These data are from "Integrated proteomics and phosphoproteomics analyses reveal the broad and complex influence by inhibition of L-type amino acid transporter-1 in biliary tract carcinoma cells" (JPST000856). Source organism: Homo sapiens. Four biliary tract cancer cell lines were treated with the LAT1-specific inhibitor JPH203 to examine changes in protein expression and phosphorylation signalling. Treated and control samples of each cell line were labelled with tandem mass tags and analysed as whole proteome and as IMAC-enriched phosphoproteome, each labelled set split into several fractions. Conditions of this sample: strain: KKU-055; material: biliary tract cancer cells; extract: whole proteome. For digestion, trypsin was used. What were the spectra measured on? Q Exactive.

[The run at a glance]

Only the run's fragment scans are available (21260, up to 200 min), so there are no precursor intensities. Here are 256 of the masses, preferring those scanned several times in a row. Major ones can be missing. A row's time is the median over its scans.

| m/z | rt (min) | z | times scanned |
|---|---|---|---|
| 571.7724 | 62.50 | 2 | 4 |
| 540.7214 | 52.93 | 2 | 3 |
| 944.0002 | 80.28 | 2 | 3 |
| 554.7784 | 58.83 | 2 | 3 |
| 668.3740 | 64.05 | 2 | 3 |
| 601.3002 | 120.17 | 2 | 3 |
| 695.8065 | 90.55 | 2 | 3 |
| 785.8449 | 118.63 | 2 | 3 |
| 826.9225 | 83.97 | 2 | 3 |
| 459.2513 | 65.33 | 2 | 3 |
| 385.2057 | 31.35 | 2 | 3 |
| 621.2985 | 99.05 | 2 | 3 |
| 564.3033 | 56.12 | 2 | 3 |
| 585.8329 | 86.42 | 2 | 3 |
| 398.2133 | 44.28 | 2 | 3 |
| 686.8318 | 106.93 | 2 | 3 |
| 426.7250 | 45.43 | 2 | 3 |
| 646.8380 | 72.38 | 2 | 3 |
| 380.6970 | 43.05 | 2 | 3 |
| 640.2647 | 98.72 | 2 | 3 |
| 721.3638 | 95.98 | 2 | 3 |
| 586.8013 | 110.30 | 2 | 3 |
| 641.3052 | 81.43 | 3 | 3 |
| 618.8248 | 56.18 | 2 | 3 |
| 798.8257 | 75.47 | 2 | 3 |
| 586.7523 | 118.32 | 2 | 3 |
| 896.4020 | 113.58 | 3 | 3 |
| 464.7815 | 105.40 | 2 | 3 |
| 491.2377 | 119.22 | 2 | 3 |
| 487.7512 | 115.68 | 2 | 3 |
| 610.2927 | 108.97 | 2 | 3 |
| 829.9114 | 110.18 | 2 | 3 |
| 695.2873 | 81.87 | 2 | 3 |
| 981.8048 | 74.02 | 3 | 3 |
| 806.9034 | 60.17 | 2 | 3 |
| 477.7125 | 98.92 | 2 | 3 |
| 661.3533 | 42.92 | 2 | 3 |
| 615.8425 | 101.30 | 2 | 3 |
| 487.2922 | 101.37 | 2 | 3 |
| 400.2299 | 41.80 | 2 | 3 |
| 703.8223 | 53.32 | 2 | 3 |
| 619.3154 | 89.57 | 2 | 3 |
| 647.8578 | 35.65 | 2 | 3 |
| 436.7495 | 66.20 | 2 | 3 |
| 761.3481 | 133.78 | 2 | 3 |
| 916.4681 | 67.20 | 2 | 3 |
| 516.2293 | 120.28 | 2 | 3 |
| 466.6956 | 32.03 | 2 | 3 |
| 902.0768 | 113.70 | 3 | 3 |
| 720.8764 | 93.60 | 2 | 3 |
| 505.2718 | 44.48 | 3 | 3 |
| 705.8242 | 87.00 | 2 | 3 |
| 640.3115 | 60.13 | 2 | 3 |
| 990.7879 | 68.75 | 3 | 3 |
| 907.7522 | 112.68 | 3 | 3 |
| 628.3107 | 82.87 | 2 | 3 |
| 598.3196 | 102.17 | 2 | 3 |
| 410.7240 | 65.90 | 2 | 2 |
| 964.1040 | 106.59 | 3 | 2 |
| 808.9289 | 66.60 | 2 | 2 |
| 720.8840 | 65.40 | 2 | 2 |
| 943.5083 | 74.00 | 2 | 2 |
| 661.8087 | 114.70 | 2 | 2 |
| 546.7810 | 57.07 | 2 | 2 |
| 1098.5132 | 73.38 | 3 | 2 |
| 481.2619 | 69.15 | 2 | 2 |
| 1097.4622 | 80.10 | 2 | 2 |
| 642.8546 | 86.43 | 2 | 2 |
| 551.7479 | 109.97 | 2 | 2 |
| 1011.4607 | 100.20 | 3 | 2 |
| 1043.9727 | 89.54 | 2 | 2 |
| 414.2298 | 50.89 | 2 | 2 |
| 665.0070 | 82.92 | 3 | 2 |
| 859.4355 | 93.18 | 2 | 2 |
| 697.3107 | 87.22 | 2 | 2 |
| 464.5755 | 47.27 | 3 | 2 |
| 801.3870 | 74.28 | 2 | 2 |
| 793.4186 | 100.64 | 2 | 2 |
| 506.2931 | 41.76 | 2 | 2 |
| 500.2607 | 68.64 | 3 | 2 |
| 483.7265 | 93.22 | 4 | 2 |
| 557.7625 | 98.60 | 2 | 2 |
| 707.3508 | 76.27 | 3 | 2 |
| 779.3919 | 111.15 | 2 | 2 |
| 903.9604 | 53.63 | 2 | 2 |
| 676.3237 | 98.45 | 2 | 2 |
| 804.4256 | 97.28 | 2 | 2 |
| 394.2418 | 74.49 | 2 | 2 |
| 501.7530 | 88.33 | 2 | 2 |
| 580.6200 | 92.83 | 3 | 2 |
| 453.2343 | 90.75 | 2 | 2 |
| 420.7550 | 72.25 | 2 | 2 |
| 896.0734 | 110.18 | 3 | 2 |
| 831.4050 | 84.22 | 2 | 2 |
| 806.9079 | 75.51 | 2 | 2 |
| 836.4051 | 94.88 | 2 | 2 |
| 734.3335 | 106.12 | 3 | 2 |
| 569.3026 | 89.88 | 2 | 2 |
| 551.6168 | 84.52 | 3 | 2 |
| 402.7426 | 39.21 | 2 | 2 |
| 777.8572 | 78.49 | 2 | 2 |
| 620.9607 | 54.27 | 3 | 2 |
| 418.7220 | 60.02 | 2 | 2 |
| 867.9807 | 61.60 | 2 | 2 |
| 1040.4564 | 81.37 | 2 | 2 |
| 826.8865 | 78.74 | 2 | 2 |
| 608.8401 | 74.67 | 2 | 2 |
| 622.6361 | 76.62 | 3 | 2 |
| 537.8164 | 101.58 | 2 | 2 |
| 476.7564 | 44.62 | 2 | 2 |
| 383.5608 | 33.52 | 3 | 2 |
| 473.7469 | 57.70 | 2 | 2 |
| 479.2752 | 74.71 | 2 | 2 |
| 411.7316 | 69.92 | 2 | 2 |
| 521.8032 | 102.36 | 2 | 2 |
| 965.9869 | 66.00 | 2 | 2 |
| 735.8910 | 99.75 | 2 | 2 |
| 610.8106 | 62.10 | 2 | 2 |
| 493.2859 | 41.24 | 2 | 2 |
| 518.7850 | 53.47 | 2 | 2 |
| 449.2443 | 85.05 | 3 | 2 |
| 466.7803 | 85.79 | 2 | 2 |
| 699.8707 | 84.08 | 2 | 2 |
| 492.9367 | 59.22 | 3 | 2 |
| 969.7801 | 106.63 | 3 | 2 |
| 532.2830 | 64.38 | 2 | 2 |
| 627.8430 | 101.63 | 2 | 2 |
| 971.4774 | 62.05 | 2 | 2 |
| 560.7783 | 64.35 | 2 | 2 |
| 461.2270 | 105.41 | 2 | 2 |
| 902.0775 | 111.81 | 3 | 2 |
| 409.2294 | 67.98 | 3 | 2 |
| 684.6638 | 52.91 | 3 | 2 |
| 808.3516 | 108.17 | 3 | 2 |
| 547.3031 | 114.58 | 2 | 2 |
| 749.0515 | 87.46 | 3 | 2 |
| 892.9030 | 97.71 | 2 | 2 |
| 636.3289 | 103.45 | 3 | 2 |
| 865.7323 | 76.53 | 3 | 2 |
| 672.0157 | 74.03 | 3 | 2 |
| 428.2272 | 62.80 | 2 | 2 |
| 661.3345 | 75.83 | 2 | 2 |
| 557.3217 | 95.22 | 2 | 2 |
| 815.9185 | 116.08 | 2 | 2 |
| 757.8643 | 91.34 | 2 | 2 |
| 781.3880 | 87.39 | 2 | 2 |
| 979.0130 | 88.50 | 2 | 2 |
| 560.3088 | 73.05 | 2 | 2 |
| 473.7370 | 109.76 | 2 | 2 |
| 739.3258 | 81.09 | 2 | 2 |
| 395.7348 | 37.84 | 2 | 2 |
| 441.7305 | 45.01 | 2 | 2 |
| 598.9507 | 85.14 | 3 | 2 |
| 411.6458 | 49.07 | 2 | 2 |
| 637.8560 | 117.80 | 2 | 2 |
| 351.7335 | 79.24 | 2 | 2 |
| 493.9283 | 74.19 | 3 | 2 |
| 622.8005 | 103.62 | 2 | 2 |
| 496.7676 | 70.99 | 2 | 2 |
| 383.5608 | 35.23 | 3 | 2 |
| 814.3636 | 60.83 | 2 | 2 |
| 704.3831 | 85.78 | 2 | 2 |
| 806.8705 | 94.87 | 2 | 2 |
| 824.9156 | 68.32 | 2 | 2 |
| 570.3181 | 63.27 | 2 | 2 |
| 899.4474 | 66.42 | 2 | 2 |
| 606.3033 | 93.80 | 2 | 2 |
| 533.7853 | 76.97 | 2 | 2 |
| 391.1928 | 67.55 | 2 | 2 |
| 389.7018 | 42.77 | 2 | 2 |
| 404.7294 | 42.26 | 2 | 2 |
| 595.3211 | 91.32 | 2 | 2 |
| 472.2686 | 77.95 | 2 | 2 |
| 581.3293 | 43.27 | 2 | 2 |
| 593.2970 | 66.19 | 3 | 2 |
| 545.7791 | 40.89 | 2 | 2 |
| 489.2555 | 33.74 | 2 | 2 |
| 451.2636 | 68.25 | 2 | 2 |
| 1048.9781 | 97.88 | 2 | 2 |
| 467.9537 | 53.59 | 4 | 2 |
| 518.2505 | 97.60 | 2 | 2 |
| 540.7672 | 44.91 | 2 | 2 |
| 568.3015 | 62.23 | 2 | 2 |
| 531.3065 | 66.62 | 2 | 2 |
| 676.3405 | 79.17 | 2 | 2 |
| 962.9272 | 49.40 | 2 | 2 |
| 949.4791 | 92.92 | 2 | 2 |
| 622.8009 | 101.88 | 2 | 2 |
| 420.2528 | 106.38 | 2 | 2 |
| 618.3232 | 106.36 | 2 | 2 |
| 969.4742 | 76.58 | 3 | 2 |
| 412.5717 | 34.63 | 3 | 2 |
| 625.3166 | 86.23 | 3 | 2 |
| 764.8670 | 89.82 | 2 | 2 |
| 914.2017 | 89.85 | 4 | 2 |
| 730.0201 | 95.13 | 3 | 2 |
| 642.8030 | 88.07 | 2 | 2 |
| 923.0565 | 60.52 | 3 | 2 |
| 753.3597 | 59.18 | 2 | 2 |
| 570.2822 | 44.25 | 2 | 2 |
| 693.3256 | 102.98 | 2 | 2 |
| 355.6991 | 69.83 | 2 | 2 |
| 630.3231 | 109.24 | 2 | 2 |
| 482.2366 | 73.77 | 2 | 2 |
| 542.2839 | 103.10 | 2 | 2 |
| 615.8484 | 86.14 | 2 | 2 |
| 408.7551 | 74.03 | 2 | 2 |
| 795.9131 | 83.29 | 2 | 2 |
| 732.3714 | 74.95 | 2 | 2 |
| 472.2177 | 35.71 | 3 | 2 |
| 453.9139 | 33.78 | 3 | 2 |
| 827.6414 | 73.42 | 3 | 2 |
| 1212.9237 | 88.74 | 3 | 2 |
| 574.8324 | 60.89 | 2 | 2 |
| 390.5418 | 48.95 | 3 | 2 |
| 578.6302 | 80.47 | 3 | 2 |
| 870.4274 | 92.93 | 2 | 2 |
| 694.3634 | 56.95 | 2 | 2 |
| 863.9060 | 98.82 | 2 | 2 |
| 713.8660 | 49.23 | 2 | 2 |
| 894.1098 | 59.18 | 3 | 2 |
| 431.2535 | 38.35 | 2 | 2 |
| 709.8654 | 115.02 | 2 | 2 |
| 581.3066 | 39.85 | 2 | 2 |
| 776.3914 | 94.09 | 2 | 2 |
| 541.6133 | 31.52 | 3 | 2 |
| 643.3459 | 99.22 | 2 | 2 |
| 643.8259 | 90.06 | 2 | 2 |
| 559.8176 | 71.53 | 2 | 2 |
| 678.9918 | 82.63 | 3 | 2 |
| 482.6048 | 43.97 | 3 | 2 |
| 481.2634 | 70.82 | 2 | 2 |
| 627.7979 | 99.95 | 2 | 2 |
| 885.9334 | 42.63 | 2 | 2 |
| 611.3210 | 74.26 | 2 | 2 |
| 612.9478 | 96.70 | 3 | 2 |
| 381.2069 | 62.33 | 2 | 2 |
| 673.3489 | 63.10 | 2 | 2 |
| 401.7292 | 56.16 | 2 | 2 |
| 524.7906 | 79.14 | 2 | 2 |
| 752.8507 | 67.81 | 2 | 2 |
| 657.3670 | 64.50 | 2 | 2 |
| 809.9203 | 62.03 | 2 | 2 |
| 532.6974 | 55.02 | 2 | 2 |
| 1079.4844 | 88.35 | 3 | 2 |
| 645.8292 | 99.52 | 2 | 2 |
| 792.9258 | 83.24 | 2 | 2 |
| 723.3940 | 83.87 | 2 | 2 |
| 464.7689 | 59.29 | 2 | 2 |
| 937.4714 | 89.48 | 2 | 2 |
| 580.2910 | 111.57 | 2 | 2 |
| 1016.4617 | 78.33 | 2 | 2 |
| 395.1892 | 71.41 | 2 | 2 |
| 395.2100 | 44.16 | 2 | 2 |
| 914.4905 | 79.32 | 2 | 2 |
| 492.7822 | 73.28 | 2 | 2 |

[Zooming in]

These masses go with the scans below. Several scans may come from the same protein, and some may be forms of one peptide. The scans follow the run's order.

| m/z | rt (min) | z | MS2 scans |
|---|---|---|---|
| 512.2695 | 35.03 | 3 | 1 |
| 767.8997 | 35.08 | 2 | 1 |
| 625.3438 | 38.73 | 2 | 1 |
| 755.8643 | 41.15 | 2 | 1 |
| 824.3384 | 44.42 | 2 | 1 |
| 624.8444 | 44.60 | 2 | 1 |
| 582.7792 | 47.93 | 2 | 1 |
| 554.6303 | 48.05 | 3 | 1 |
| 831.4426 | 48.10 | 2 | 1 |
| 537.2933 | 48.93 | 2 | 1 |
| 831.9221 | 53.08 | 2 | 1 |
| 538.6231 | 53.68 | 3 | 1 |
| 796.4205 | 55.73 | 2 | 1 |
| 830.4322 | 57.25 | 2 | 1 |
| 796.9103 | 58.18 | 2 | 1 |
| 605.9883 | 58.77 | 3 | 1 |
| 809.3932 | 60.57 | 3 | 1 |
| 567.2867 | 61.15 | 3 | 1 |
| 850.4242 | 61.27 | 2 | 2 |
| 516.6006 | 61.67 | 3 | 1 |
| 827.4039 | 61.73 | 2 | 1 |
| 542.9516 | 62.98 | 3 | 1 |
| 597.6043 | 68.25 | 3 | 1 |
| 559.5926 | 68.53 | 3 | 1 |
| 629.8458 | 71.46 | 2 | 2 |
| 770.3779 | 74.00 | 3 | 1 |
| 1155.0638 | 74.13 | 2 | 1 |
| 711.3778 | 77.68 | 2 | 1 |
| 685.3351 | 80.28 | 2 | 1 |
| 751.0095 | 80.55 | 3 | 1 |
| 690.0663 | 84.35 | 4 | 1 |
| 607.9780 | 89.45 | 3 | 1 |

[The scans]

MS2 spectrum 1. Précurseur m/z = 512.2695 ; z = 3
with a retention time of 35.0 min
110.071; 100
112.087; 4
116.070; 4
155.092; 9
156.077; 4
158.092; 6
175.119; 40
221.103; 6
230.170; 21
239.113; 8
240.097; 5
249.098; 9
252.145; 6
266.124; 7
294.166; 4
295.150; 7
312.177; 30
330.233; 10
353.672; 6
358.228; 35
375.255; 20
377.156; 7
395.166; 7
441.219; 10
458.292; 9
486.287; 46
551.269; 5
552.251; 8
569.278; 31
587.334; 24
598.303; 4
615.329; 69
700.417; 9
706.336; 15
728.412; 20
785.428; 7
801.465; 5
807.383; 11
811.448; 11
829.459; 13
Candidate: [+229.1629]-QQELTHQEHR, probability 99%
Labelled peaks: 110.071 [immonium H], 112.087 [immonium R-NH3], 158.092 [y1-NH3], 175.119 [y1], 221.103 [int(TH-H2O)], 230.170 [intact tag], 239.113 [int(TH)], 266.124 [int(HQ)], 294.166 [y2-H2O], 295.150 [y2-NH3], 312.177 [y2], 330.233 [a1], 353.672 [y5++], 358.228 [b1], 377.156 [int(HQE-H2O)], 395.166 [int(HQE)], 441.219 [y3], 458.292 [a2], 486.287 [b2], 551.269 [y4-H2O], 552.251 [y4-NH3], 569.278 [y4], 587.334 [a3], 598.303 [b3-NH3], 615.329 [b3], 700.417 [a4], 706.336 [y5], 728.412 [b4], 801.465 [a5], 807.383 [y6], 811.448 [b5-H2O], 829.459 [b5]

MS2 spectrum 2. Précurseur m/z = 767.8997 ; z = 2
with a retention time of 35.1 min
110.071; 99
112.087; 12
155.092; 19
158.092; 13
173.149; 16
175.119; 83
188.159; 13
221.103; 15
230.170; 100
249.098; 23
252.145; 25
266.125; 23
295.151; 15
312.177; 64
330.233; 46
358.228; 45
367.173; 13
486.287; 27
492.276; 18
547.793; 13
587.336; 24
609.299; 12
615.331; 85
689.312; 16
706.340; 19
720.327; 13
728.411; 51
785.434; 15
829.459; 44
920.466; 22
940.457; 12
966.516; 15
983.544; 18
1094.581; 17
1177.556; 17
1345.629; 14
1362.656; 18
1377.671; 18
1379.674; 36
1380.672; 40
Same neutral mass as scan 1, at another charge and at about the same time. Shared peaks include scan 1's b1, b2, b3, b4, b5, y1, y2 and y5.
Candidate: [+229.1629]-QQELTHQEHR, probability 99%
Labelled peaks: 110.071 [immonium H], 112.087 [immonium R-NH3], 158.092 [y1-NH3], 175.119 [y1], 230.170 [intact tag], 266.125 [int(HQ)], 295.151 [y2-NH3], 312.177 [y2], 330.233 [a1], 358.228 [b1], 367.173 [int(THQ)], 486.287 [b2], 547.793 [b7++], 587.336 [a3], 615.331 [b3], 689.312 [y5-NH3], 706.340 [y5], 728.411 [b4], 829.459 [b5], 920.466 [y7], 966.516 [b6], 1094.581 [b7], 1177.556 [y9]

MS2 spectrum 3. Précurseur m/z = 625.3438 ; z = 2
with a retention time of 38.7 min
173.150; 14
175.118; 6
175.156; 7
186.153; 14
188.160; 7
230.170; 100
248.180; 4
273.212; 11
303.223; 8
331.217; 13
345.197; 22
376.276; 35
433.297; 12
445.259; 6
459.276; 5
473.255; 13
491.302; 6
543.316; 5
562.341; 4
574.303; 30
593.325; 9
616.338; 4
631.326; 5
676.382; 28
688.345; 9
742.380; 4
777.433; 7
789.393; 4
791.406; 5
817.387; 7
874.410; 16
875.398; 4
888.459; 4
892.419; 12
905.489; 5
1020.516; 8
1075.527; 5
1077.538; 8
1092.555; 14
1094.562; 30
Candidate: [+229.1629]-DQTNEGK[+229.1629], probability 99%
Labelled peaks: 230.170 [intact tag], 345.197 [b1], 376.276 [y1], 433.297 [y2], 445.259 [a2], 473.255 [b2], 562.341 [y3], 574.303 [b3], 616.338 [p-H2O++], 676.382 [y4], 688.345 [b4], 777.433 [y5], 789.393 [a5], 817.387 [b5], 874.410 [b6], 888.459 [y6-NH3], 905.489 [y6]

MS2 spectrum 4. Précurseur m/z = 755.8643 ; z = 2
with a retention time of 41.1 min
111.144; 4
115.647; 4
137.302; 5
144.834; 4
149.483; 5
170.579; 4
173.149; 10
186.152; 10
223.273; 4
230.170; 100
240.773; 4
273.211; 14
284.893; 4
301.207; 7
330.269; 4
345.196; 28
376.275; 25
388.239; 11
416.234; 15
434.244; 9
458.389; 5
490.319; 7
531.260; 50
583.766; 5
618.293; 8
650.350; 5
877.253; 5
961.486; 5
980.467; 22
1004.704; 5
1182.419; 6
Candidate: [+229.1629]-DAN[+0.9840]SENC[+57.0215]NK[+229.1629], probability 99%
Labelled peaks: 230.170 [intact tag], 345.196 [b1], 376.275 [y1], 388.239 [a2], 416.234 [b2], 490.319 [y2], 531.260 [b3], 583.766 [y8++], 618.293 [b4], 650.350 [y3], 980.467 [y6]

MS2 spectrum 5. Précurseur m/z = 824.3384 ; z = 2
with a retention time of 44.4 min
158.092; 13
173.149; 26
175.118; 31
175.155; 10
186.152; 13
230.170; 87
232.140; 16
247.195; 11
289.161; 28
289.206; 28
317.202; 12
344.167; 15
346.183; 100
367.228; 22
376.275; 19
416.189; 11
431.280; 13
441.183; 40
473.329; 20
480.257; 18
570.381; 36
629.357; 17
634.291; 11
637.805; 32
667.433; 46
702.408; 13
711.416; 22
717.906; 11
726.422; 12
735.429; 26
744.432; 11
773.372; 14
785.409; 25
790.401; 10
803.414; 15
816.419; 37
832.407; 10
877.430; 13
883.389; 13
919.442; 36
Candidate: unidentified

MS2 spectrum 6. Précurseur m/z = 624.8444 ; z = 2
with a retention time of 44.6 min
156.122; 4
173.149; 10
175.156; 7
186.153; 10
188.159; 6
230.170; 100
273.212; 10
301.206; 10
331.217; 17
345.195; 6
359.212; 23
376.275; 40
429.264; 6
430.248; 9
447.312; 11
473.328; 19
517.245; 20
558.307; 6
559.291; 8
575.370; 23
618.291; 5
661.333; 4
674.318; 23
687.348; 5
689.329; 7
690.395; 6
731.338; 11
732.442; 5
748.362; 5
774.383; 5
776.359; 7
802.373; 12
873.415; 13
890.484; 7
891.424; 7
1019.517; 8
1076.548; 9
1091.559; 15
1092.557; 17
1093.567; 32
Candidate: [+229.1629]-EAEDGAAK[+229.1629], probability 99%
Labelled peaks: 230.170 [intact tag], 331.217 [a1], 359.212 [b1], 376.275 [y1], 430.248 [b2], 447.312 [y2], 559.291 [b3], 575.370 [y4], 674.318 [b4], 690.395 [y5], 731.338 [b5], 774.383 [a6], 802.373 [b6], 873.415 [b7], 890.484 [y7]

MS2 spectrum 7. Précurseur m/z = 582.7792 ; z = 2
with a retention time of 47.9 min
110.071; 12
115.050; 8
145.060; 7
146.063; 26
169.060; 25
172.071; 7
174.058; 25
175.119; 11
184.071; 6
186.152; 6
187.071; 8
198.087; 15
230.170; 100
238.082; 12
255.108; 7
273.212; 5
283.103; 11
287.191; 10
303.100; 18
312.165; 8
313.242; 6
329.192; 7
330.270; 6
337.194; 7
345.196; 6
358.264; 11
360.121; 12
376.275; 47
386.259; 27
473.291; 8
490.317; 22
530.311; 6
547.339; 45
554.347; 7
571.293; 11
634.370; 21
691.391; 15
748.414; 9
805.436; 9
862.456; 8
Candidate: [+42.0106]-MEGGGGSGNK[+229.1629], probability 99%
Labelled peaks: 115.050 [int(GG)], 145.060 [int(GS)], 146.063 [a1], 169.060 [int(EG-H2O)], 172.071 [int(GN)], 174.058 [b1], 187.071 [int(EG)], 230.170 [intact tag], 303.100 [b2], 337.194 [y5-H2O++], 358.264 [y1-H2O], 360.121 [b3], 376.275 [y1], 473.291 [y2-NH3], 490.317 [y2], 530.311 [y3-NH3], 547.339 [y3], 634.370 [y4], 691.391 [y5], 748.414 [y6], 805.436 [y7], 862.456 [y8]

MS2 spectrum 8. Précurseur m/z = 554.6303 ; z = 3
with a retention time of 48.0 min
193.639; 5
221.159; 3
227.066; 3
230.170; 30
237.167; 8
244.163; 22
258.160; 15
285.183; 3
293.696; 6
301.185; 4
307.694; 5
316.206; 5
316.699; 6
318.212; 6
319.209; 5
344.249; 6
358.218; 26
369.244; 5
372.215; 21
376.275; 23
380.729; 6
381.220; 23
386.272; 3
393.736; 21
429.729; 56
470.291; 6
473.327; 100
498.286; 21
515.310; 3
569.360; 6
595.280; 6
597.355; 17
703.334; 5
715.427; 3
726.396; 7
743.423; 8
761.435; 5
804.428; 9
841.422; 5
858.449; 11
Candidate: [+229.1629]-REVEN[+0.9840]SEDPK[+229.1629], probability 99%
Labelled peaks: 193.639 [b1++], 230.170 [intact tag], 237.167 [y2++], 258.160 [b2++], 307.694 [b3++], 372.215 [b4++], 376.275 [y1], 386.272 [b1], 429.729 [b5++], 473.327 [y2], 498.286 [b2-NH3], 515.310 [b2], 595.280 [b8++], 597.355 [b3-NH3], 715.427 [a4], 726.396 [b4-NH3], 743.423 [b4], 804.428 [y5], 841.422 [b5-NH3], 858.449 [b5]

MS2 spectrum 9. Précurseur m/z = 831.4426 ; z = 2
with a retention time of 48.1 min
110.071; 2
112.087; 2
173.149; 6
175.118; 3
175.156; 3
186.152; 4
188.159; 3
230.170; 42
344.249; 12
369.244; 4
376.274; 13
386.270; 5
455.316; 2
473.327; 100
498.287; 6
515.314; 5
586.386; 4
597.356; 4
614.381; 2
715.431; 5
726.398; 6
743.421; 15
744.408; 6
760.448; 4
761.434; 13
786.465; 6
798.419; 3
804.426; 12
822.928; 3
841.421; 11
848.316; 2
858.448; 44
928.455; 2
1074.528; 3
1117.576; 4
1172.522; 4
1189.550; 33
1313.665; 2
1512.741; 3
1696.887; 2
Same neutral mass as scan 8, in a different charge state and at about the same time. The peaks in common include that scan's b1, b2, b4, b5, y1, y2 and y5.
Candidate: [+229.1629]-REVEN[+0.9840]SEDPK[+229.1629], probability 98%
Labelled peaks: 112.087 [immonium R-NH3], 230.170 [intact tag], 376.274 [y1], 386.270 [b1], 455.316 [y2-H2O], 473.327 [y2], 498.287 [b2-NH3], 515.314 [b2], 586.386 [a3], 597.356 [b3-NH3], 614.381 [b3], 715.431 [a4], 726.398 [b4-NH3], 743.421 [b4], 804.426 [y5], 822.928 [p-NH3++], 841.421 [b5-NH3], 858.448 [b5], 928.455 [b6-NH3], 1074.528 [b7], 1172.522 [b8-NH3], 1189.550 [b8]

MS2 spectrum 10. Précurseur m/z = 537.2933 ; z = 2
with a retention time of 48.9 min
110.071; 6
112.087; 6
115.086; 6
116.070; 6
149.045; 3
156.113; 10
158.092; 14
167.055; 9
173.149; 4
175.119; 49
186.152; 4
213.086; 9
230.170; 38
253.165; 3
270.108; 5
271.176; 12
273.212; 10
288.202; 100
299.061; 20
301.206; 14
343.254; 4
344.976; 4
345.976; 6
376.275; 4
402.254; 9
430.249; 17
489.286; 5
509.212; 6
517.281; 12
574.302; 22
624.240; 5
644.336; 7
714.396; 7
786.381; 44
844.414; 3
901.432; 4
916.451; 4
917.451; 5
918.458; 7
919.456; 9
Candidate: [+229.1629]-AESGPDLR, probability 99%
Labelled peaks: 112.087 [immonium R-NH3], 158.092 [y1-NH3], 175.119 [y1], 213.086 [int(PD)], 230.170 [intact tag], 270.108 [int(GPD)], 271.176 [y2-NH3], 273.212 [a1], 288.202 [y2], 301.206 [b1], 402.254 [a2], 430.249 [b2], 489.286 [a3], 517.281 [b3], 574.302 [b4], 644.336 [y6], 786.381 [b6]

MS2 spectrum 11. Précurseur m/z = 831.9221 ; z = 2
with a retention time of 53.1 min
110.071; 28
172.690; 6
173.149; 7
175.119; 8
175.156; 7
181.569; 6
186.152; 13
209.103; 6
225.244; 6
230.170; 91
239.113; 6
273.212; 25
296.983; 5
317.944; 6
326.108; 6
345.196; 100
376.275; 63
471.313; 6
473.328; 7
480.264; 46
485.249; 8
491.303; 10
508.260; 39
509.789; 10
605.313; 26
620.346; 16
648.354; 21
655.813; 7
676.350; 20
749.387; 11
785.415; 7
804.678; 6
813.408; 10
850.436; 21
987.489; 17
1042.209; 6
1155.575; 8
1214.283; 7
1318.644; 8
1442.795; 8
Candidate: [+229.1629]-DYPAHTEEDK[+229.1629], probability 99%
Labelled peaks: 110.071 [immonium H], 209.103 [int(AH)], 230.170 [intact tag], 239.113 [int(HT)], 345.196 [b1], 376.275 [y1], 480.264 [a2], 485.249 [y6-H2O++], 491.303 [y2], 508.260 [b2], 605.313 [b3], 620.346 [y3], 648.354 [a4], 676.350 [b4], 749.387 [y4], 785.415 [a5], 813.408 [b5], 850.436 [y5], 987.489 [y6], 1155.575 [y8], 1318.644 [y9]

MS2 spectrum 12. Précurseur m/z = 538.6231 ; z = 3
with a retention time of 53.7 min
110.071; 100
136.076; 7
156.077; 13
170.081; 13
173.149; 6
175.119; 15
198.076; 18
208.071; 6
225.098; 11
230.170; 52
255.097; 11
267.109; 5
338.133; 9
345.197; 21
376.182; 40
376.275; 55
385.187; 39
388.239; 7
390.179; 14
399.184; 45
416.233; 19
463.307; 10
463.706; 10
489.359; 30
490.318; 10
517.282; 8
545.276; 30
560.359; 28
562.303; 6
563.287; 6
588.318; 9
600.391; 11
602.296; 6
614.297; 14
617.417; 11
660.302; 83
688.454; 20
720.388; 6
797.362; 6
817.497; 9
Candidate: [+229.1629]-DAEN[+0.9840]HEAQLK[+229.1629], probability 99%
Labelled peaks: 110.071 [immonium H], 230.170 [intact tag], 267.109 [int(HE)], 345.197 [b1], 376.275 [y1], 388.239 [a2], 390.179 [b5-H2O++], 399.184 [b5++], 416.233 [b2], 463.706 [b6++], 489.359 [y2], 517.282 [a3], 545.276 [b3], 600.391 [y3-NH3], 617.417 [y3], 660.302 [b4], 688.454 [y4], 797.362 [b5], 817.497 [y5]

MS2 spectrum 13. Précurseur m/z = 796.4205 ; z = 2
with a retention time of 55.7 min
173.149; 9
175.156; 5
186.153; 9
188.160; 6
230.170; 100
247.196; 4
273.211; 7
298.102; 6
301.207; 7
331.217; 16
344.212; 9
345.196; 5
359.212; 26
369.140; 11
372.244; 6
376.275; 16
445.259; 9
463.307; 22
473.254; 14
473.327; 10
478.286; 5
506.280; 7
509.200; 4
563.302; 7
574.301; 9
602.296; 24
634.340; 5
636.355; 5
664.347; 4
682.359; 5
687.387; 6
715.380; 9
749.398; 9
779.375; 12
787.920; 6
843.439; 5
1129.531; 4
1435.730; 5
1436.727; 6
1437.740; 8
Candidate: [+229.1629]-NEELQGNDSK[+229.1629], probability 99%
Labelled peaks: 230.170 [intact tag], 344.212 [b1], 376.275 [y1], 445.259 [a2], 463.307 [y2], 473.254 [b2], 574.301 [a3], 602.296 [b3], 687.387 [a4], 715.380 [b4], 749.398 [y5], 843.439 [b5], 1129.531 [b8]

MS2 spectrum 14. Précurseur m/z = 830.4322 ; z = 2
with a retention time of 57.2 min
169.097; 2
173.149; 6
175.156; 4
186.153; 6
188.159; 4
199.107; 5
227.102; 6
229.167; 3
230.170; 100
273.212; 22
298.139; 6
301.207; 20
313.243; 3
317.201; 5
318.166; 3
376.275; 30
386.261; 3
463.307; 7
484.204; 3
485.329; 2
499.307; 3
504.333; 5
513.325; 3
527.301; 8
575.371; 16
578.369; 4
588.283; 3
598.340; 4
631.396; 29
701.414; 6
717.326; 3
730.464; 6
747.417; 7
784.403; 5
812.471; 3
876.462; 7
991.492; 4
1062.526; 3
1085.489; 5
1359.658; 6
Candidate: [+229.1629]-APEAADEGDAQK[+229.1629], probability 99%
Labelled peaks: 230.170 [intact tag], 273.212 [a1], 298.139 [int(PEA)], 301.207 [b1], 376.275 [y1], 484.204 [int(PEAAD)], 499.307 [a3], 504.333 [y2], 527.301 [b3], 575.371 [y3], 598.340 [b4], 747.417 [y5], 784.403 [b6], 876.462 [y6], 991.492 [y7], 1062.526 [y8], 1085.489 [b9], 1359.658 [y11]

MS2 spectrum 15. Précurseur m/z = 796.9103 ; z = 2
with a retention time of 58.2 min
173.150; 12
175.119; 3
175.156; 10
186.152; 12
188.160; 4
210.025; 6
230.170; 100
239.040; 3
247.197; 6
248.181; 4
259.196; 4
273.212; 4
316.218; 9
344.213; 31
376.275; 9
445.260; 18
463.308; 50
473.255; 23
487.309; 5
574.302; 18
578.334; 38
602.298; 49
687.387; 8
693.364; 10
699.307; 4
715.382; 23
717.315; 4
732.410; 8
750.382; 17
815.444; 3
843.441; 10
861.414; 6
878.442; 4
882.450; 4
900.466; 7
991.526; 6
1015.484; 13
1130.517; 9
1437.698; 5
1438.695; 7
Compared with scan 13, the neutral mass is about 0.98 Da heavier. Shared peaks include that scan's b1, b2, b3, b4, b5, y1 and y2. Shifted by that mass: that scan's b8 to 1130.517, y5 to 750.382.
Candidate: [+229.1629]-NEELQGN[+0.9840]DSK[+229.1629], probability 99%
Labelled peaks: 230.170 [intact tag], 316.218 [a1], 344.213 [b1], 376.275 [y1], 445.260 [a2], 463.308 [y2], 473.255 [b2], 574.302 [a3], 578.334 [y3], 602.298 [b3], 687.387 [a4], 693.364 [y4], 715.382 [b4], 750.382 [y5], 815.444 [a5], 843.441 [b5], 861.414 [y6-NH3], 878.442 [y6], 882.450 [b6-H2O], 900.466 [b6], 991.526 [y7], 1015.484 [b7], 1130.517 [b8]

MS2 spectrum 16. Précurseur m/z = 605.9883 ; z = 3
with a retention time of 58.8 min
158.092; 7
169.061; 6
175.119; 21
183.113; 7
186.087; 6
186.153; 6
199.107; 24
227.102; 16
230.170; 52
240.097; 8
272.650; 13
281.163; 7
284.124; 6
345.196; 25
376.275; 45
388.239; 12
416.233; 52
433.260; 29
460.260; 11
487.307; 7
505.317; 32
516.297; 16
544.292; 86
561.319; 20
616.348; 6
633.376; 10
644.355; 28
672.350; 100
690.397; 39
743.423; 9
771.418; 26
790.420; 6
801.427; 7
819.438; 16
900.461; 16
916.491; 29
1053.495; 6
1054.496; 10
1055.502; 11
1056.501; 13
Candidate: [+229.1629]-DAQQVEPEGQEK[+229.1629], probability 99%
Labelled peaks: 158.092 [int(GQ-CO)], 186.087 [int(GQ)], 199.107 [int(EP-CO)], 227.102 [int(EP)], 230.170 [intact tag], 284.124 [int(PEG)], 345.196 [b1], 376.275 [y1], 388.239 [a2], 416.233 [b2], 487.307 [y2-H2O], 505.317 [y2], 516.297 [a3], 544.292 [b3], 616.348 [y3-NH3], 633.376 [y3], 644.355 [a4], 672.350 [b4], 690.397 [y4], 743.423 [a5], 771.418 [b5], 801.427 [y5-H2O], 819.438 [y5], 900.461 [b6], 916.491 [y6]

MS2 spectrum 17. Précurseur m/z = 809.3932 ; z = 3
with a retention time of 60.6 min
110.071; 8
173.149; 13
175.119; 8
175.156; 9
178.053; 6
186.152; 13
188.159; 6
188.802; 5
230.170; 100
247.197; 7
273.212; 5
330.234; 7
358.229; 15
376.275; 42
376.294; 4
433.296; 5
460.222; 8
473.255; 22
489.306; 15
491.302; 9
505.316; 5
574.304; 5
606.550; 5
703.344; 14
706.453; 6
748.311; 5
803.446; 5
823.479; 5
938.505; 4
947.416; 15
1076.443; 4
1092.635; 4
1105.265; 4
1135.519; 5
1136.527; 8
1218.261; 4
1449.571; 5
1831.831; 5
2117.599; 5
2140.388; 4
Candidate: [+229.1629]-QDTEEDEEEDEK[+229.1629]DK[+229.1629], probability 99%
Labelled peaks: 230.170 [intact tag], 330.234 [a1], 358.229 [b1], 376.275 [y1], 473.255 [b2], 489.306 [y4++], 491.302 [y2], 574.304 [b3], 703.344 [b4], 947.416 [b6], 1092.635 [y5], 1449.571 [b10]

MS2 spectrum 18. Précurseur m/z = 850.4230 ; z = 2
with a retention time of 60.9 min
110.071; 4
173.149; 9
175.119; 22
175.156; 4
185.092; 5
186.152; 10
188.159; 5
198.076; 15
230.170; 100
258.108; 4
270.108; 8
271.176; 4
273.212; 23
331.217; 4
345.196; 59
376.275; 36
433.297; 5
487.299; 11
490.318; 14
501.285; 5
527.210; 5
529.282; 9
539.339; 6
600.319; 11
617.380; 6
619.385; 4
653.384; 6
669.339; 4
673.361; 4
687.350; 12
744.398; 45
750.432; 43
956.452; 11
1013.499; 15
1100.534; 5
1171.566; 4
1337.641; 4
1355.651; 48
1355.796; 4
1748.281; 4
Candidate: [+229.1629]-DPSASPGDAGEQAIR, probability 99%
Labelled peaks: 175.119 [y1], 185.092 [int(PS)], 230.170 [intact tag], 258.108 [int(EQ)], 270.108 [int(PGD)], 271.176 [y2-NH3], 345.196 [b1], 487.299 [y4], 501.285 [a3], 527.210 [int(PGDAGE)], 529.282 [b3], 600.319 [b4], 669.339 [b5-H2O], 673.361 [y6], 687.350 [b5], 744.398 [y7], 956.452 [b8], 1013.499 [y10], 1100.534 [y11], 1171.566 [y12], 1337.641 [y14-H2O], 1355.651 [y14]

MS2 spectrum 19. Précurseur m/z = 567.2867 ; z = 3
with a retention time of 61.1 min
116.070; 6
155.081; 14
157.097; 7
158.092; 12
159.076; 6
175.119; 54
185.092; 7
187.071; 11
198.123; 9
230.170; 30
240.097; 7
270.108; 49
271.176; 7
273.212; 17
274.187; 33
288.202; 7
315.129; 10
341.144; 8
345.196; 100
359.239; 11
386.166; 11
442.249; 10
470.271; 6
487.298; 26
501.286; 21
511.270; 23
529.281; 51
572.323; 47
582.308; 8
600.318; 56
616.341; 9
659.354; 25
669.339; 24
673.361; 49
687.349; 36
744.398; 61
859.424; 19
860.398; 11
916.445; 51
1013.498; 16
The same neutral mass as scan 18, at another charge and at about the same time. Recurring here: scan 18's b3, b4, b5, y1, y4, y6, y7 and y10.
Candidate: [+229.1629]-DPSASPGDAGEQAIR, probability 99%
Labelled peaks: 155.081 [int(PG)], 157.097 [int(PS-CO)], 158.092 [y1-NH3], 159.076 [int(SA)], 175.119 [y1], 185.092 [int(PS)], 187.071 [int(DA)], 230.170 [intact tag], 270.108 [int(PGD)], 271.176 [y2-NH3], 288.202 [y2], 315.129 [int(GEQ)], 341.144 [int(PGDA)], 345.196 [b1], 359.239 [y3], 386.166 [int(AGEQ)], 442.249 [b2], 470.271 [y4-NH3], 487.298 [y4], 501.286 [a3], 511.270 [b3-H2O], 529.281 [b3], 572.323 [a4], 582.308 [b4-H2O], 600.318 [b4], 616.341 [y5], 659.354 [a5], 669.339 [b5-H2O], 673.361 [y6], 687.349 [b5], 744.398 [y7], 859.424 [y8], 916.445 [y9], 1013.498 [y10]

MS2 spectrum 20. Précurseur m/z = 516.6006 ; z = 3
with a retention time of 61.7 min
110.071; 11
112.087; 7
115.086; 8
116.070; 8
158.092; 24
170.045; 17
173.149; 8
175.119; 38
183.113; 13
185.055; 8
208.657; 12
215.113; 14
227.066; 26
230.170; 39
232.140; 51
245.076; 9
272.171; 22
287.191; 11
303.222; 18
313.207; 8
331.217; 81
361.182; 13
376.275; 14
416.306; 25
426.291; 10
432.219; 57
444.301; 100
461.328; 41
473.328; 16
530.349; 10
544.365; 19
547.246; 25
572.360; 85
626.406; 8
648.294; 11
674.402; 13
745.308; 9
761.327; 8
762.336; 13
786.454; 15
Candidate: [+229.1629]-TIQVDNTDAEGR, probability 99%
Labelled peaks: 112.087 [immonium R-NH3], 158.092 [y1-NH3], 175.119 [y1], 215.113 [y2-NH3], 230.170 [intact tag], 232.140 [y2], 303.222 [a1], 331.217 [b1], 361.182 [y3], 416.306 [a2], 426.291 [b2-H2O], 432.219 [y4], 444.301 [b2], 544.365 [a3], 547.246 [y5], 572.360 [b3], 648.294 [y6], 745.308 [y7-NH3], 762.336 [y7], 786.454 [b5]

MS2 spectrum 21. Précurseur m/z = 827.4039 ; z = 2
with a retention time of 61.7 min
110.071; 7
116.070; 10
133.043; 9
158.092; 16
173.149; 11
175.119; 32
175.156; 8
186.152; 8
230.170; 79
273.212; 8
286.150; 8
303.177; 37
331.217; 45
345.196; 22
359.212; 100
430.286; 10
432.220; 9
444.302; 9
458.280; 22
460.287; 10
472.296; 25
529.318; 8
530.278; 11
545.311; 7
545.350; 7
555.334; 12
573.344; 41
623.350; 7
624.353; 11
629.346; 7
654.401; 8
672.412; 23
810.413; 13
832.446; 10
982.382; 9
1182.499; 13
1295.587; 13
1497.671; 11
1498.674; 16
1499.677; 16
Candidate: [+229.1629]-ELTVC[+57.0215]SSSEEQR, probability 99%
Labelled peaks: 133.043 [immonium C(cam)], 158.092 [y1-NH3], 175.119 [y1], 230.170 [intact tag], 286.150 [y2-NH3], 303.177 [y2], 331.217 [a1], 359.212 [b1], 432.220 [y3], 444.302 [a2], 472.296 [b2], 545.350 [a3], 555.334 [b3-H2O], 573.344 [b3], 654.401 [b4-H2O], 672.412 [b4], 832.446 [b5], 982.382 [y8], 1182.499 [y10], 1295.587 [y11]

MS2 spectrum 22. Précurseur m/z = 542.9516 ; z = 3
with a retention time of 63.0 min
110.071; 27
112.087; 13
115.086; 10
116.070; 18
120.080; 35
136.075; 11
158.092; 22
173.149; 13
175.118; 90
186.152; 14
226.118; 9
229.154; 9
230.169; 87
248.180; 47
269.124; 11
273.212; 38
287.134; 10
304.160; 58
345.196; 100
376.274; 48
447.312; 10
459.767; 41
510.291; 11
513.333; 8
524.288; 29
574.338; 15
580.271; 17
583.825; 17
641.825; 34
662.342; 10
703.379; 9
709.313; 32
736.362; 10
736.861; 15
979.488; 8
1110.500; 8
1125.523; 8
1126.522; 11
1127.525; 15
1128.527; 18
Candidate: [+229.1629]-N[+0.9840]TK[+229.1629]DEFEER, probability 99%
Labelled peaks: 112.087 [immonium R-NH3], 120.080 [immonium F], 158.092 [y1-NH3], 175.118 [y1], 230.169 [intact tag], 287.134 [y2-NH3], 304.160 [y2], 345.196 [b1], 459.767 [b4++], 524.288 [b5++], 574.338 [int(TK[+229.1629]D)], 580.271 [y4], 641.825 [y8++], 662.342 [b7++], 703.379 [int(TK[+229.1629]DE)], 709.313 [y5]

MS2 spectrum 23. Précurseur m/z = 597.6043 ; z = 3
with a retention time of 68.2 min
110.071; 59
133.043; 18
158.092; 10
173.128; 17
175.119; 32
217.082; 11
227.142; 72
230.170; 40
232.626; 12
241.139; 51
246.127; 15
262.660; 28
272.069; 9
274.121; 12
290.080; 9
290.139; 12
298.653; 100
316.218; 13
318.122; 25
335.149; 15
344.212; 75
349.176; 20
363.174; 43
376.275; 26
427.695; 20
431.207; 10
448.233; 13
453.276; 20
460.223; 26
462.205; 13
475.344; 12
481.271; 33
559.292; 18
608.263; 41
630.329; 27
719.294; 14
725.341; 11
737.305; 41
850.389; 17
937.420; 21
Candidate: [+229.1629]-NHDEESLEC[+57.0215]LC[+57.0215]R, probability 99%
Labelled peaks: 110.071 [immonium H], 133.043 [immonium C(cam)], 158.092 [y1-NH3], 175.119 [y1], 217.082 [int(ES)], 230.170 [intact tag], 232.626 [b2-NH3++], 241.139 [b2++], 246.127 [int(C[+57.0215]L-CO)], 272.069 [int(EC[+57.0215]-H2O)], 274.121 [int(C[+57.0215]L)], 290.080 [int(EC[+57.0215])], 290.139 [b3-NH3++], 298.653 [b3++], 316.218 [a1], 318.122 [y2-NH3], 335.149 [y2], 344.212 [b1], 363.174 [b4++], 427.695 [b5++], 431.207 [y3-NH3], 448.233 [y3], 453.276 [a2], 462.205 [b6-H2O++], 481.271 [b2], 608.263 [y4], 719.294 [y5-H2O], 725.341 [b4], 737.305 [y5], 850.389 [y6], 937.420 [y7]

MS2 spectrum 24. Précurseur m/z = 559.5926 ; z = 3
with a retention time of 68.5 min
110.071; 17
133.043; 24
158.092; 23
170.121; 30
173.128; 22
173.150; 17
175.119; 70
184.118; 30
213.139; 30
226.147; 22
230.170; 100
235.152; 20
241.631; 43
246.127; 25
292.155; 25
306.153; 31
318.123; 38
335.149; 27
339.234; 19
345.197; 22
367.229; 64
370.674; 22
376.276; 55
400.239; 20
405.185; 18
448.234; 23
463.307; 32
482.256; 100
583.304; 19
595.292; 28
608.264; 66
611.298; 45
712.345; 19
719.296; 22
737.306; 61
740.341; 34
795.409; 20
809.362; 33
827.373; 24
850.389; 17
Against scan 23, this peptide measures about 114.04 Da lighter. Shared peaks include scan 23's y1, y2, y3, y4, y5 and y6. Moved by the same mass, divided by the ion's charge: scan 23's b2 to 367.229 (b1 here), b2++ to 184.118 (b1++ here), b3++ to 241.631 (b2++ here), b4 to 611.298 (b3 here), b4++ to 306.153 (b3++ here).
Candidate: [+229.1629]-HDEESLEC[+57.0215]LC[+57.0215]R, probability 99%
Labelled peaks: 110.071 [immonium H], 133.043 [immonium C(cam)], 158.092 [y1-NH3], 175.119 [y1], 184.118 [b1++], 230.170 [intact tag], 241.631 [b2++], 306.153 [b3++], 318.123 [y2-NH3], 335.149 [y2], 339.234 [a1], 367.229 [b1], 370.674 [b4++], 405.185 [b5-H2O++], 448.234 [y3], 482.256 [b2], 583.304 [a3], 608.264 [y4], 611.298 [b3], 712.345 [a4], 719.296 [y5-H2O], 737.306 [y5], 740.341 [b4], 809.362 [b5-H2O], 827.373 [b5], 850.389 [y6]

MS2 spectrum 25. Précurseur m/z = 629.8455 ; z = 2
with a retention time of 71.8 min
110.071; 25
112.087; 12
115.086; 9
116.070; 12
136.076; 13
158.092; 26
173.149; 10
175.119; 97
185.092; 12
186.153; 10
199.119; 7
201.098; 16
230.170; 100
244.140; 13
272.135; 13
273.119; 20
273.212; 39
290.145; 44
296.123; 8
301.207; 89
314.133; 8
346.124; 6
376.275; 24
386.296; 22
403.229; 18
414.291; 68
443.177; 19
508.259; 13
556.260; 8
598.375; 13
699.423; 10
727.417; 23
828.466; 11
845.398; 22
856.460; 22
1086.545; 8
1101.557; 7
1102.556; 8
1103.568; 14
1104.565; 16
Candidate: [+229.1629]-ALPSEELN[+0.9840]R, probability 99%
Labelled peaks: 112.087 [immonium R-NH3], 158.092 [y1-NH3], 175.119 [y1], 185.092 [int(PS)], 230.170 [intact tag], 272.135 [y2-H2O], 273.119 [y2-NH3], 273.212 [a1], 290.145 [y2], 296.123 [int(PSE-H2O)], 301.207 [b1], 314.133 [int(PSE)], 346.124 [int(SEE)], 386.296 [a2], 403.229 [y3], 414.291 [b2], 443.177 [int(PSEE)], 556.260 [int(PSEEL)], 598.375 [b4], 699.423 [a5], 727.417 [b5], 828.466 [a6], 845.398 [y7], 856.460 [b6]

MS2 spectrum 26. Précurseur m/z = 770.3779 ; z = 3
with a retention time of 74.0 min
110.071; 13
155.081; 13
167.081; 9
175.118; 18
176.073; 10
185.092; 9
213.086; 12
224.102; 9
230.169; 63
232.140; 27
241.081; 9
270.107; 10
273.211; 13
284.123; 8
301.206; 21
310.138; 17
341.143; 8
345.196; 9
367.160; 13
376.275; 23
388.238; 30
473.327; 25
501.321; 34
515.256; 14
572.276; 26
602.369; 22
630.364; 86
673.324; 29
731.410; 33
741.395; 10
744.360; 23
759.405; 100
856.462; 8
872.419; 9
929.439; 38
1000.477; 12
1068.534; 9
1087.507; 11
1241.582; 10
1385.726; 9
Candidate: [+229.1629]-ASLEEPPDGPSAGQATGPGEGR, probability 99%
Labelled peaks: 155.081 [int(GP)], 167.081 [int(PS-H2O)], 175.118 [y1], 185.092 [int(PS)], 213.086 [int(PD)], 230.169 [intact tag], 232.140 [y2], 270.107 [int(PDG)], 273.211 [a1], 284.123 [int(PGE)], 301.206 [b1], 310.138 [int(PPD)], 341.143 [int(GPGE)], 367.160 [int(PPDG)], 388.238 [b2], 473.327 [a3], 501.321 [b3], 515.256 [y5], 572.276 [y6], 602.369 [a4], 630.364 [b4], 673.324 [y7], 731.410 [a5], 741.395 [b5-H2O], 744.360 [y8], 759.405 [b5], 856.462 [b6], 872.419 [y9], 929.439 [y10], 1000.477 [y11], 1068.534 [b8], 1087.507 [y12], 1241.582 [y14]

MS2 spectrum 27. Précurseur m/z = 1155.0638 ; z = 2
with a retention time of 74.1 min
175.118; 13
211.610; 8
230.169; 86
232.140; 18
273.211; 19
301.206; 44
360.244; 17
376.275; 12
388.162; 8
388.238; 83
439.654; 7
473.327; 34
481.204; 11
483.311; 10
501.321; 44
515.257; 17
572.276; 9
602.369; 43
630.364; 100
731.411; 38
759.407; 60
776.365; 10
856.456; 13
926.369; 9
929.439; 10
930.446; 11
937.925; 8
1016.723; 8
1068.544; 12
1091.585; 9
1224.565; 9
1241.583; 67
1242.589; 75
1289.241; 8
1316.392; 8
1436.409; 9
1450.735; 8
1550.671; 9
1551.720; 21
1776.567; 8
The same neutral mass as scan 26, in a different charge state and at about the same time. Recurring here: that scan's b6, b8, y1, y2, y5, y6, y10 and y14.
Candidate: [+229.1629]-ASLEEPPDGPSAGQATGPGEGR, probability 99%
Labelled peaks: 175.118 [y1], 230.169 [intact tag], 232.140 [y2], 273.211 [a1], 301.206 [b1], 360.244 [a2], 388.238 [b2], 473.327 [a3], 483.311 [b3-H2O], 501.321 [b3], 515.257 [y5], 572.276 [y6], 602.369 [a4], 630.364 [b4], 731.411 [a5], 759.407 [b5], 856.456 [b6], 929.439 [y10], 930.446 [y10 13C], 1068.544 [b8], 1224.565 [y14-NH3], 1241.583 [y14], 1242.589 [y14 13C]

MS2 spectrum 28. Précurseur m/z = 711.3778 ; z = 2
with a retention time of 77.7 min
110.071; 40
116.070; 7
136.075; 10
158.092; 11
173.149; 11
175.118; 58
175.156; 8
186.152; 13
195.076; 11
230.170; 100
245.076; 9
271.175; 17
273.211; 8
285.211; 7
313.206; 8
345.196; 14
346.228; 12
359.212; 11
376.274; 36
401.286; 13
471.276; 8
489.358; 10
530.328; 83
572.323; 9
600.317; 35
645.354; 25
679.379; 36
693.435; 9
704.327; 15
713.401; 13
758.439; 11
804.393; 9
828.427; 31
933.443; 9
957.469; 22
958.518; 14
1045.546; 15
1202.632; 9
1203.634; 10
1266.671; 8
Candidate: [+229.1629]-M[+15.9949]SAEIN[+0.9840]EIIR, probability 99%
Labelled peaks: 158.092 [y1-NH3], 175.118 [y1], 230.170 [intact tag], 271.175 [y2-NH3], 401.286 [y3], 471.276 [b3-CH4SO], 530.328 [y4], 600.317 [b4-CH4SO], 645.354 [y5], 679.379 [p-CH4SO++], 713.401 [b5-CH4SO], 758.439 [y6], 828.427 [b6-CH4SO], 957.469 [b7-CH4SO], 958.518 [y8], 1045.546 [y9]

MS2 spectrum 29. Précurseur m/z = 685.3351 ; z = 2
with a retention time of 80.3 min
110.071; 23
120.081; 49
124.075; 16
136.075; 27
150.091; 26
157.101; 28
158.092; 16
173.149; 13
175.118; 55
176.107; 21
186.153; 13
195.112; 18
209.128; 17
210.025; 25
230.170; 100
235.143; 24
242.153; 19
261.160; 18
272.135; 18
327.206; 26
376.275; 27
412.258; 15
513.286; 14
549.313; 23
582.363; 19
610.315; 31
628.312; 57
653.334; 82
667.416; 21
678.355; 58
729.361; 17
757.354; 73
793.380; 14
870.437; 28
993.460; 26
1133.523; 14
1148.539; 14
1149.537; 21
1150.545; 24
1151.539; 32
Candidate: [+229.1629]-M[+15.9949]AEDELFNR, probability 99%
Labelled peaks: 120.081 [immonium F], 158.092 [y1-NH3], 175.118 [y1], 230.170 [intact tag], 272.135 [y2-NH3], 513.286 [b3-CH4SO], 549.313 [y4], 628.312 [b4-CH4SO], 653.334 [p-CH4SO++], 678.355 [y5], 757.354 [b5-CH4SO], 793.380 [y6], 870.437 [b6-CH4SO], 993.460 [y8]

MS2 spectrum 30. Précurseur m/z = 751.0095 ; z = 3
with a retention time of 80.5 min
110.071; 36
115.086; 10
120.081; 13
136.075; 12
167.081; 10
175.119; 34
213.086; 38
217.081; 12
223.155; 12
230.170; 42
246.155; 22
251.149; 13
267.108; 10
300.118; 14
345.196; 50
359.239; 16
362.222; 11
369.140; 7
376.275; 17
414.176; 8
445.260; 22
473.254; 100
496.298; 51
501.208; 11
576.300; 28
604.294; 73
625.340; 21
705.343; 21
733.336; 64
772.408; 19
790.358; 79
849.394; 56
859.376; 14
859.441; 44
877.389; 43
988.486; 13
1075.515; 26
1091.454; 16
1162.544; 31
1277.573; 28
Candidate: [+229.1629]-DQMEGSPN[+0.9840]SSESFEHIAR, probability 98%
Labelled peaks: 110.071 [immonium H], 120.081 [immonium F], 175.119 [y1], 213.086 [int(PN[+0.9840])], 217.081 [int(SE)], 223.155 [int(HI-CO)], 230.170 [intact tag], 246.155 [y2], 251.149 [int(HI)], 267.108 [int(EH)], 300.118 [int(SPN[+0.9840])], 345.196 [b1], 359.239 [y3], 414.176 [int(FEH)], 445.260 [a2], 473.254 [b2], 496.298 [y4], 501.208 [int(SFEH)], 576.300 [a3], 604.294 [b3], 625.340 [y5], 705.343 [a4], 733.336 [b4], 772.408 [y6], 790.358 [b5], 849.394 [a6], 859.376 [b6-H2O], 859.441 [y7], 877.389 [b6], 988.486 [y8], 1075.515 [y9], 1162.544 [y10], 1277.573 [y11]

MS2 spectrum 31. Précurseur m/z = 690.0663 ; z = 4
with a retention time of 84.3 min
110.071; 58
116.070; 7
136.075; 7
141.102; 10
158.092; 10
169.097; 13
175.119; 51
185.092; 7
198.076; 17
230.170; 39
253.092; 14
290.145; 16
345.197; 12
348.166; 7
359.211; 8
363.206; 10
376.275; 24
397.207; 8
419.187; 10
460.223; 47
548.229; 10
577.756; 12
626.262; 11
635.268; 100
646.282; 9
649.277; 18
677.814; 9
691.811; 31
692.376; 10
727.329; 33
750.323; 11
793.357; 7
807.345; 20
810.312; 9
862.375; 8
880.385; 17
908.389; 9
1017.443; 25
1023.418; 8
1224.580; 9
Candidate: [+229.1629]-DN[+0.9840]GEFSHHDLAPALDTGTTEEDR, probability 99%
Labelled peaks: 110.071 [immonium H], 141.102 [int(AP-CO)], 158.092 [y1-NH3], 169.097 [int(AP)], 175.119 [y1], 230.170 [intact tag], 253.092 [int(HD)], 290.145 [y2], 345.197 [b1], 397.207 [int(DLAP)], 419.187 [y3], 460.223 [b2], 548.229 [y4], 577.756 [b8++], 626.262 [b9-H2O++], 635.268 [b9++], 646.282 [b4], 649.277 [y5], 691.811 [b10++], 727.329 [b11++], 750.323 [y6], 793.357 [b5], 807.345 [y7], 862.375 [b6-H2O], 880.385 [b6], 908.389 [y8], 1017.443 [b7], 1023.418 [y9]

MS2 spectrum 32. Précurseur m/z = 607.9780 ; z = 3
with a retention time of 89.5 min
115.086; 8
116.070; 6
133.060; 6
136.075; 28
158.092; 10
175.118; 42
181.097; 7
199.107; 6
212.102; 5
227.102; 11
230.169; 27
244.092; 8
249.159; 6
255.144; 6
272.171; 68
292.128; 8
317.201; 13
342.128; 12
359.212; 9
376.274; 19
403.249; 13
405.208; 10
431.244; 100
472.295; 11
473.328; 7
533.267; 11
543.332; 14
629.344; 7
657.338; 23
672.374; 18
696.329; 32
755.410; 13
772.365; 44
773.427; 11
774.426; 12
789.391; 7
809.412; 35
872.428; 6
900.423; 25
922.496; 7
Candidate: [+229.1629]-SNPEDQILYQTER, probability 99%
Labelled peaks: 136.075 [immonium Y], 158.092 [y1-NH3], 175.118 [y1], 199.107 [int(PE-CO)], 212.102 [int(NP)], 227.102 [int(PE)], 230.169 [intact tag], 244.092 [int(DQ)], 292.128 [int(YQ)], 317.201 [b1], 342.128 [int(PED)], 403.249 [a2], 405.208 [y3], 431.244 [b2], 533.267 [y4], 629.344 [a4], 657.338 [b4], 696.329 [y5], 772.365 [b5], 809.412 [y6], 872.428 [a6], 900.423 [b6], 922.496 [y7]

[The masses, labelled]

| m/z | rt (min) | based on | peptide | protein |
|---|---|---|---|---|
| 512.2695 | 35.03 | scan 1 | [+229.1629]-QQELTHQEHR | VCL |
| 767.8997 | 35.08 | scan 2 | [+229.1629]-QQELTHQEHR | VCL |
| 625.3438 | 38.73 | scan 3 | [+229.1629]-DQTNEGK[+229.1629] | SVIL |
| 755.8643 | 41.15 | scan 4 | [+229.1629]-DAN[+0.9840]SENC[+57.0215]NK[+229.1629] | DSP |
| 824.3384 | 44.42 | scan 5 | unlabelled | - |
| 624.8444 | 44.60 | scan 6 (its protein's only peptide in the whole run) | [+229.1629]-EAEDGAAK[+229.1629] | SMC2 (rests on one peptide) |
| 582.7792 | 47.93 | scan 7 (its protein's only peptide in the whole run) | [+42.0106]-MEGGGGSGNK[+229.1629] | TIMM23 (rests on one peptide) |
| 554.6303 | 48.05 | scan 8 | [+229.1629]-REVEN[+0.9840]SEDPK[+229.1629] | VCL |
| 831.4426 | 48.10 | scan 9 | [+229.1629]-REVEN[+0.9840]SEDPK[+229.1629] | VCL |
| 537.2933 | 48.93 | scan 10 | [+229.1629]-AESGPDLR | DSP |
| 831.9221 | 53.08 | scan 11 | [+229.1629]-DYPAHTEEDK[+229.1629] | RMDN1 |
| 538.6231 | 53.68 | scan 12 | [+229.1629]-DAEN[+0.9840]HEAQLK[+229.1629] | NUDC |
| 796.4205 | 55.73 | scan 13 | [+229.1629]-NEELQGNDSK[+229.1629] | ZMYM2 |
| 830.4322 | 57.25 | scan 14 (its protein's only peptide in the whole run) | [+229.1629]-APEAADEGDAQK[+229.1629] | HOXB8 (rests on one peptide) |
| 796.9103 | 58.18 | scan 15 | [+229.1629]-NEELQGN[+0.9840]DSK[+229.1629] | ZMYM2 |
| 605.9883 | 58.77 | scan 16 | [+229.1629]-DAQQVEPEGQEK[+229.1629] | PRRC2C |
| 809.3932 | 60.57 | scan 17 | [+229.1629]-QDTEEDEEEDEK[+229.1629]DK[+229.1629] | NUDC |
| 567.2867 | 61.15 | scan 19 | [+229.1629]-DPSASPGDAGEQAIR | VCL |
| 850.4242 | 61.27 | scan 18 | [+229.1629]-DPSASPGDAGEQAIR | VCL |
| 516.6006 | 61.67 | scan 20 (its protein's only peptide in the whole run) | [+229.1629]-TIQVDNTDAEGR | LAP3 (rests on one peptide) |
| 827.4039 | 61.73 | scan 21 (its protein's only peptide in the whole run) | [+229.1629]-ELTVC[+57.0215]SSSEEQR | ARHGEF28 (rests on one peptide) |
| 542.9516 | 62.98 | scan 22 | [+229.1629]-N[+0.9840]TK[+229.1629]DEFEER | EIF5B |
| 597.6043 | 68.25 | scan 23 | [+229.1629]-NHDEESLEC[+57.0215]LC[+57.0215]R | EIF4G1 (or a close relative) |
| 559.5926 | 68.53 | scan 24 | [+229.1629]-HDEESLEC[+57.0215]LC[+57.0215]R | EIF4G1 (or a close relative) |
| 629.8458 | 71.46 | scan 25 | [+229.1629]-ALPSEELN[+0.9840]R | EIF4G1 |
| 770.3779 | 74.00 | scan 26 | [+229.1629]-ASLEEPPDGPSAGQATGPGEGR | PTDSS2 |
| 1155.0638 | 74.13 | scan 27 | [+229.1629]-ASLEEPPDGPSAGQATGPGEGR | PTDSS2 |
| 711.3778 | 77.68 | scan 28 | [+229.1629]-M[+15.9949]SAEIN[+0.9840]EIIR | VCL |
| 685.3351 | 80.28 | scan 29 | [+229.1629]-M[+15.9949]AEDELFNR | NUP107 |
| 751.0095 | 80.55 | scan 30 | [+229.1629]-DQMEGSPN[+0.9840]SSESFEHIAR | PRRC2C |
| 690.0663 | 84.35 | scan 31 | [+229.1629]-DN[+0.9840]GEFSHHDLAPALDTGTTEEDR | NUP107 |
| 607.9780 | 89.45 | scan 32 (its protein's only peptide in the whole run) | [+229.1629]-SNPEDQILYQTER | MLEC (rests on one peptide) |

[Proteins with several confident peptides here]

- Scans 1, 2, 8, 9, 18, 19 and 28: 4 peptides of Vinculin (VCL, P18206). These scans cover residues 179-188, 237-246, 286-300 and 769-778 of its 1134 residues.
- Scans 4 and 10: 2 peptides of Desmoplakin (DSP, P15924). These scans cover residues 20-27 and 1046-1054 of its 2871 residues.
- Scans 12 and 17: 2 peptides of Nuclear migration protein nudC (NUDC, Q9Y266). These scans cover residues 124-133 and 143-156 of its 331 residues.
- Scans 16 and 30: 2 peptides of Protein PRRC2C (PRRC2C, Q9Y520). These scans cover residues 774-791 and 2130-2141 of its 2896 residues.
- Scans 23, 24 and 25: 3 peptides of Eukaryotic translation initiation factor 4 gamma 1 (EIF4G1, Q04637). These scans cover residues 926-937 and 1437-1445 of its 1599 residues. 2 of the peptides could also come from a close relative.
- Scans 29 and 31: 2 peptides of Nuclear pore complex protein Nup107 (NUP107, P57740). These scans cover residues 414-422 and 647-669 of its 925 residues.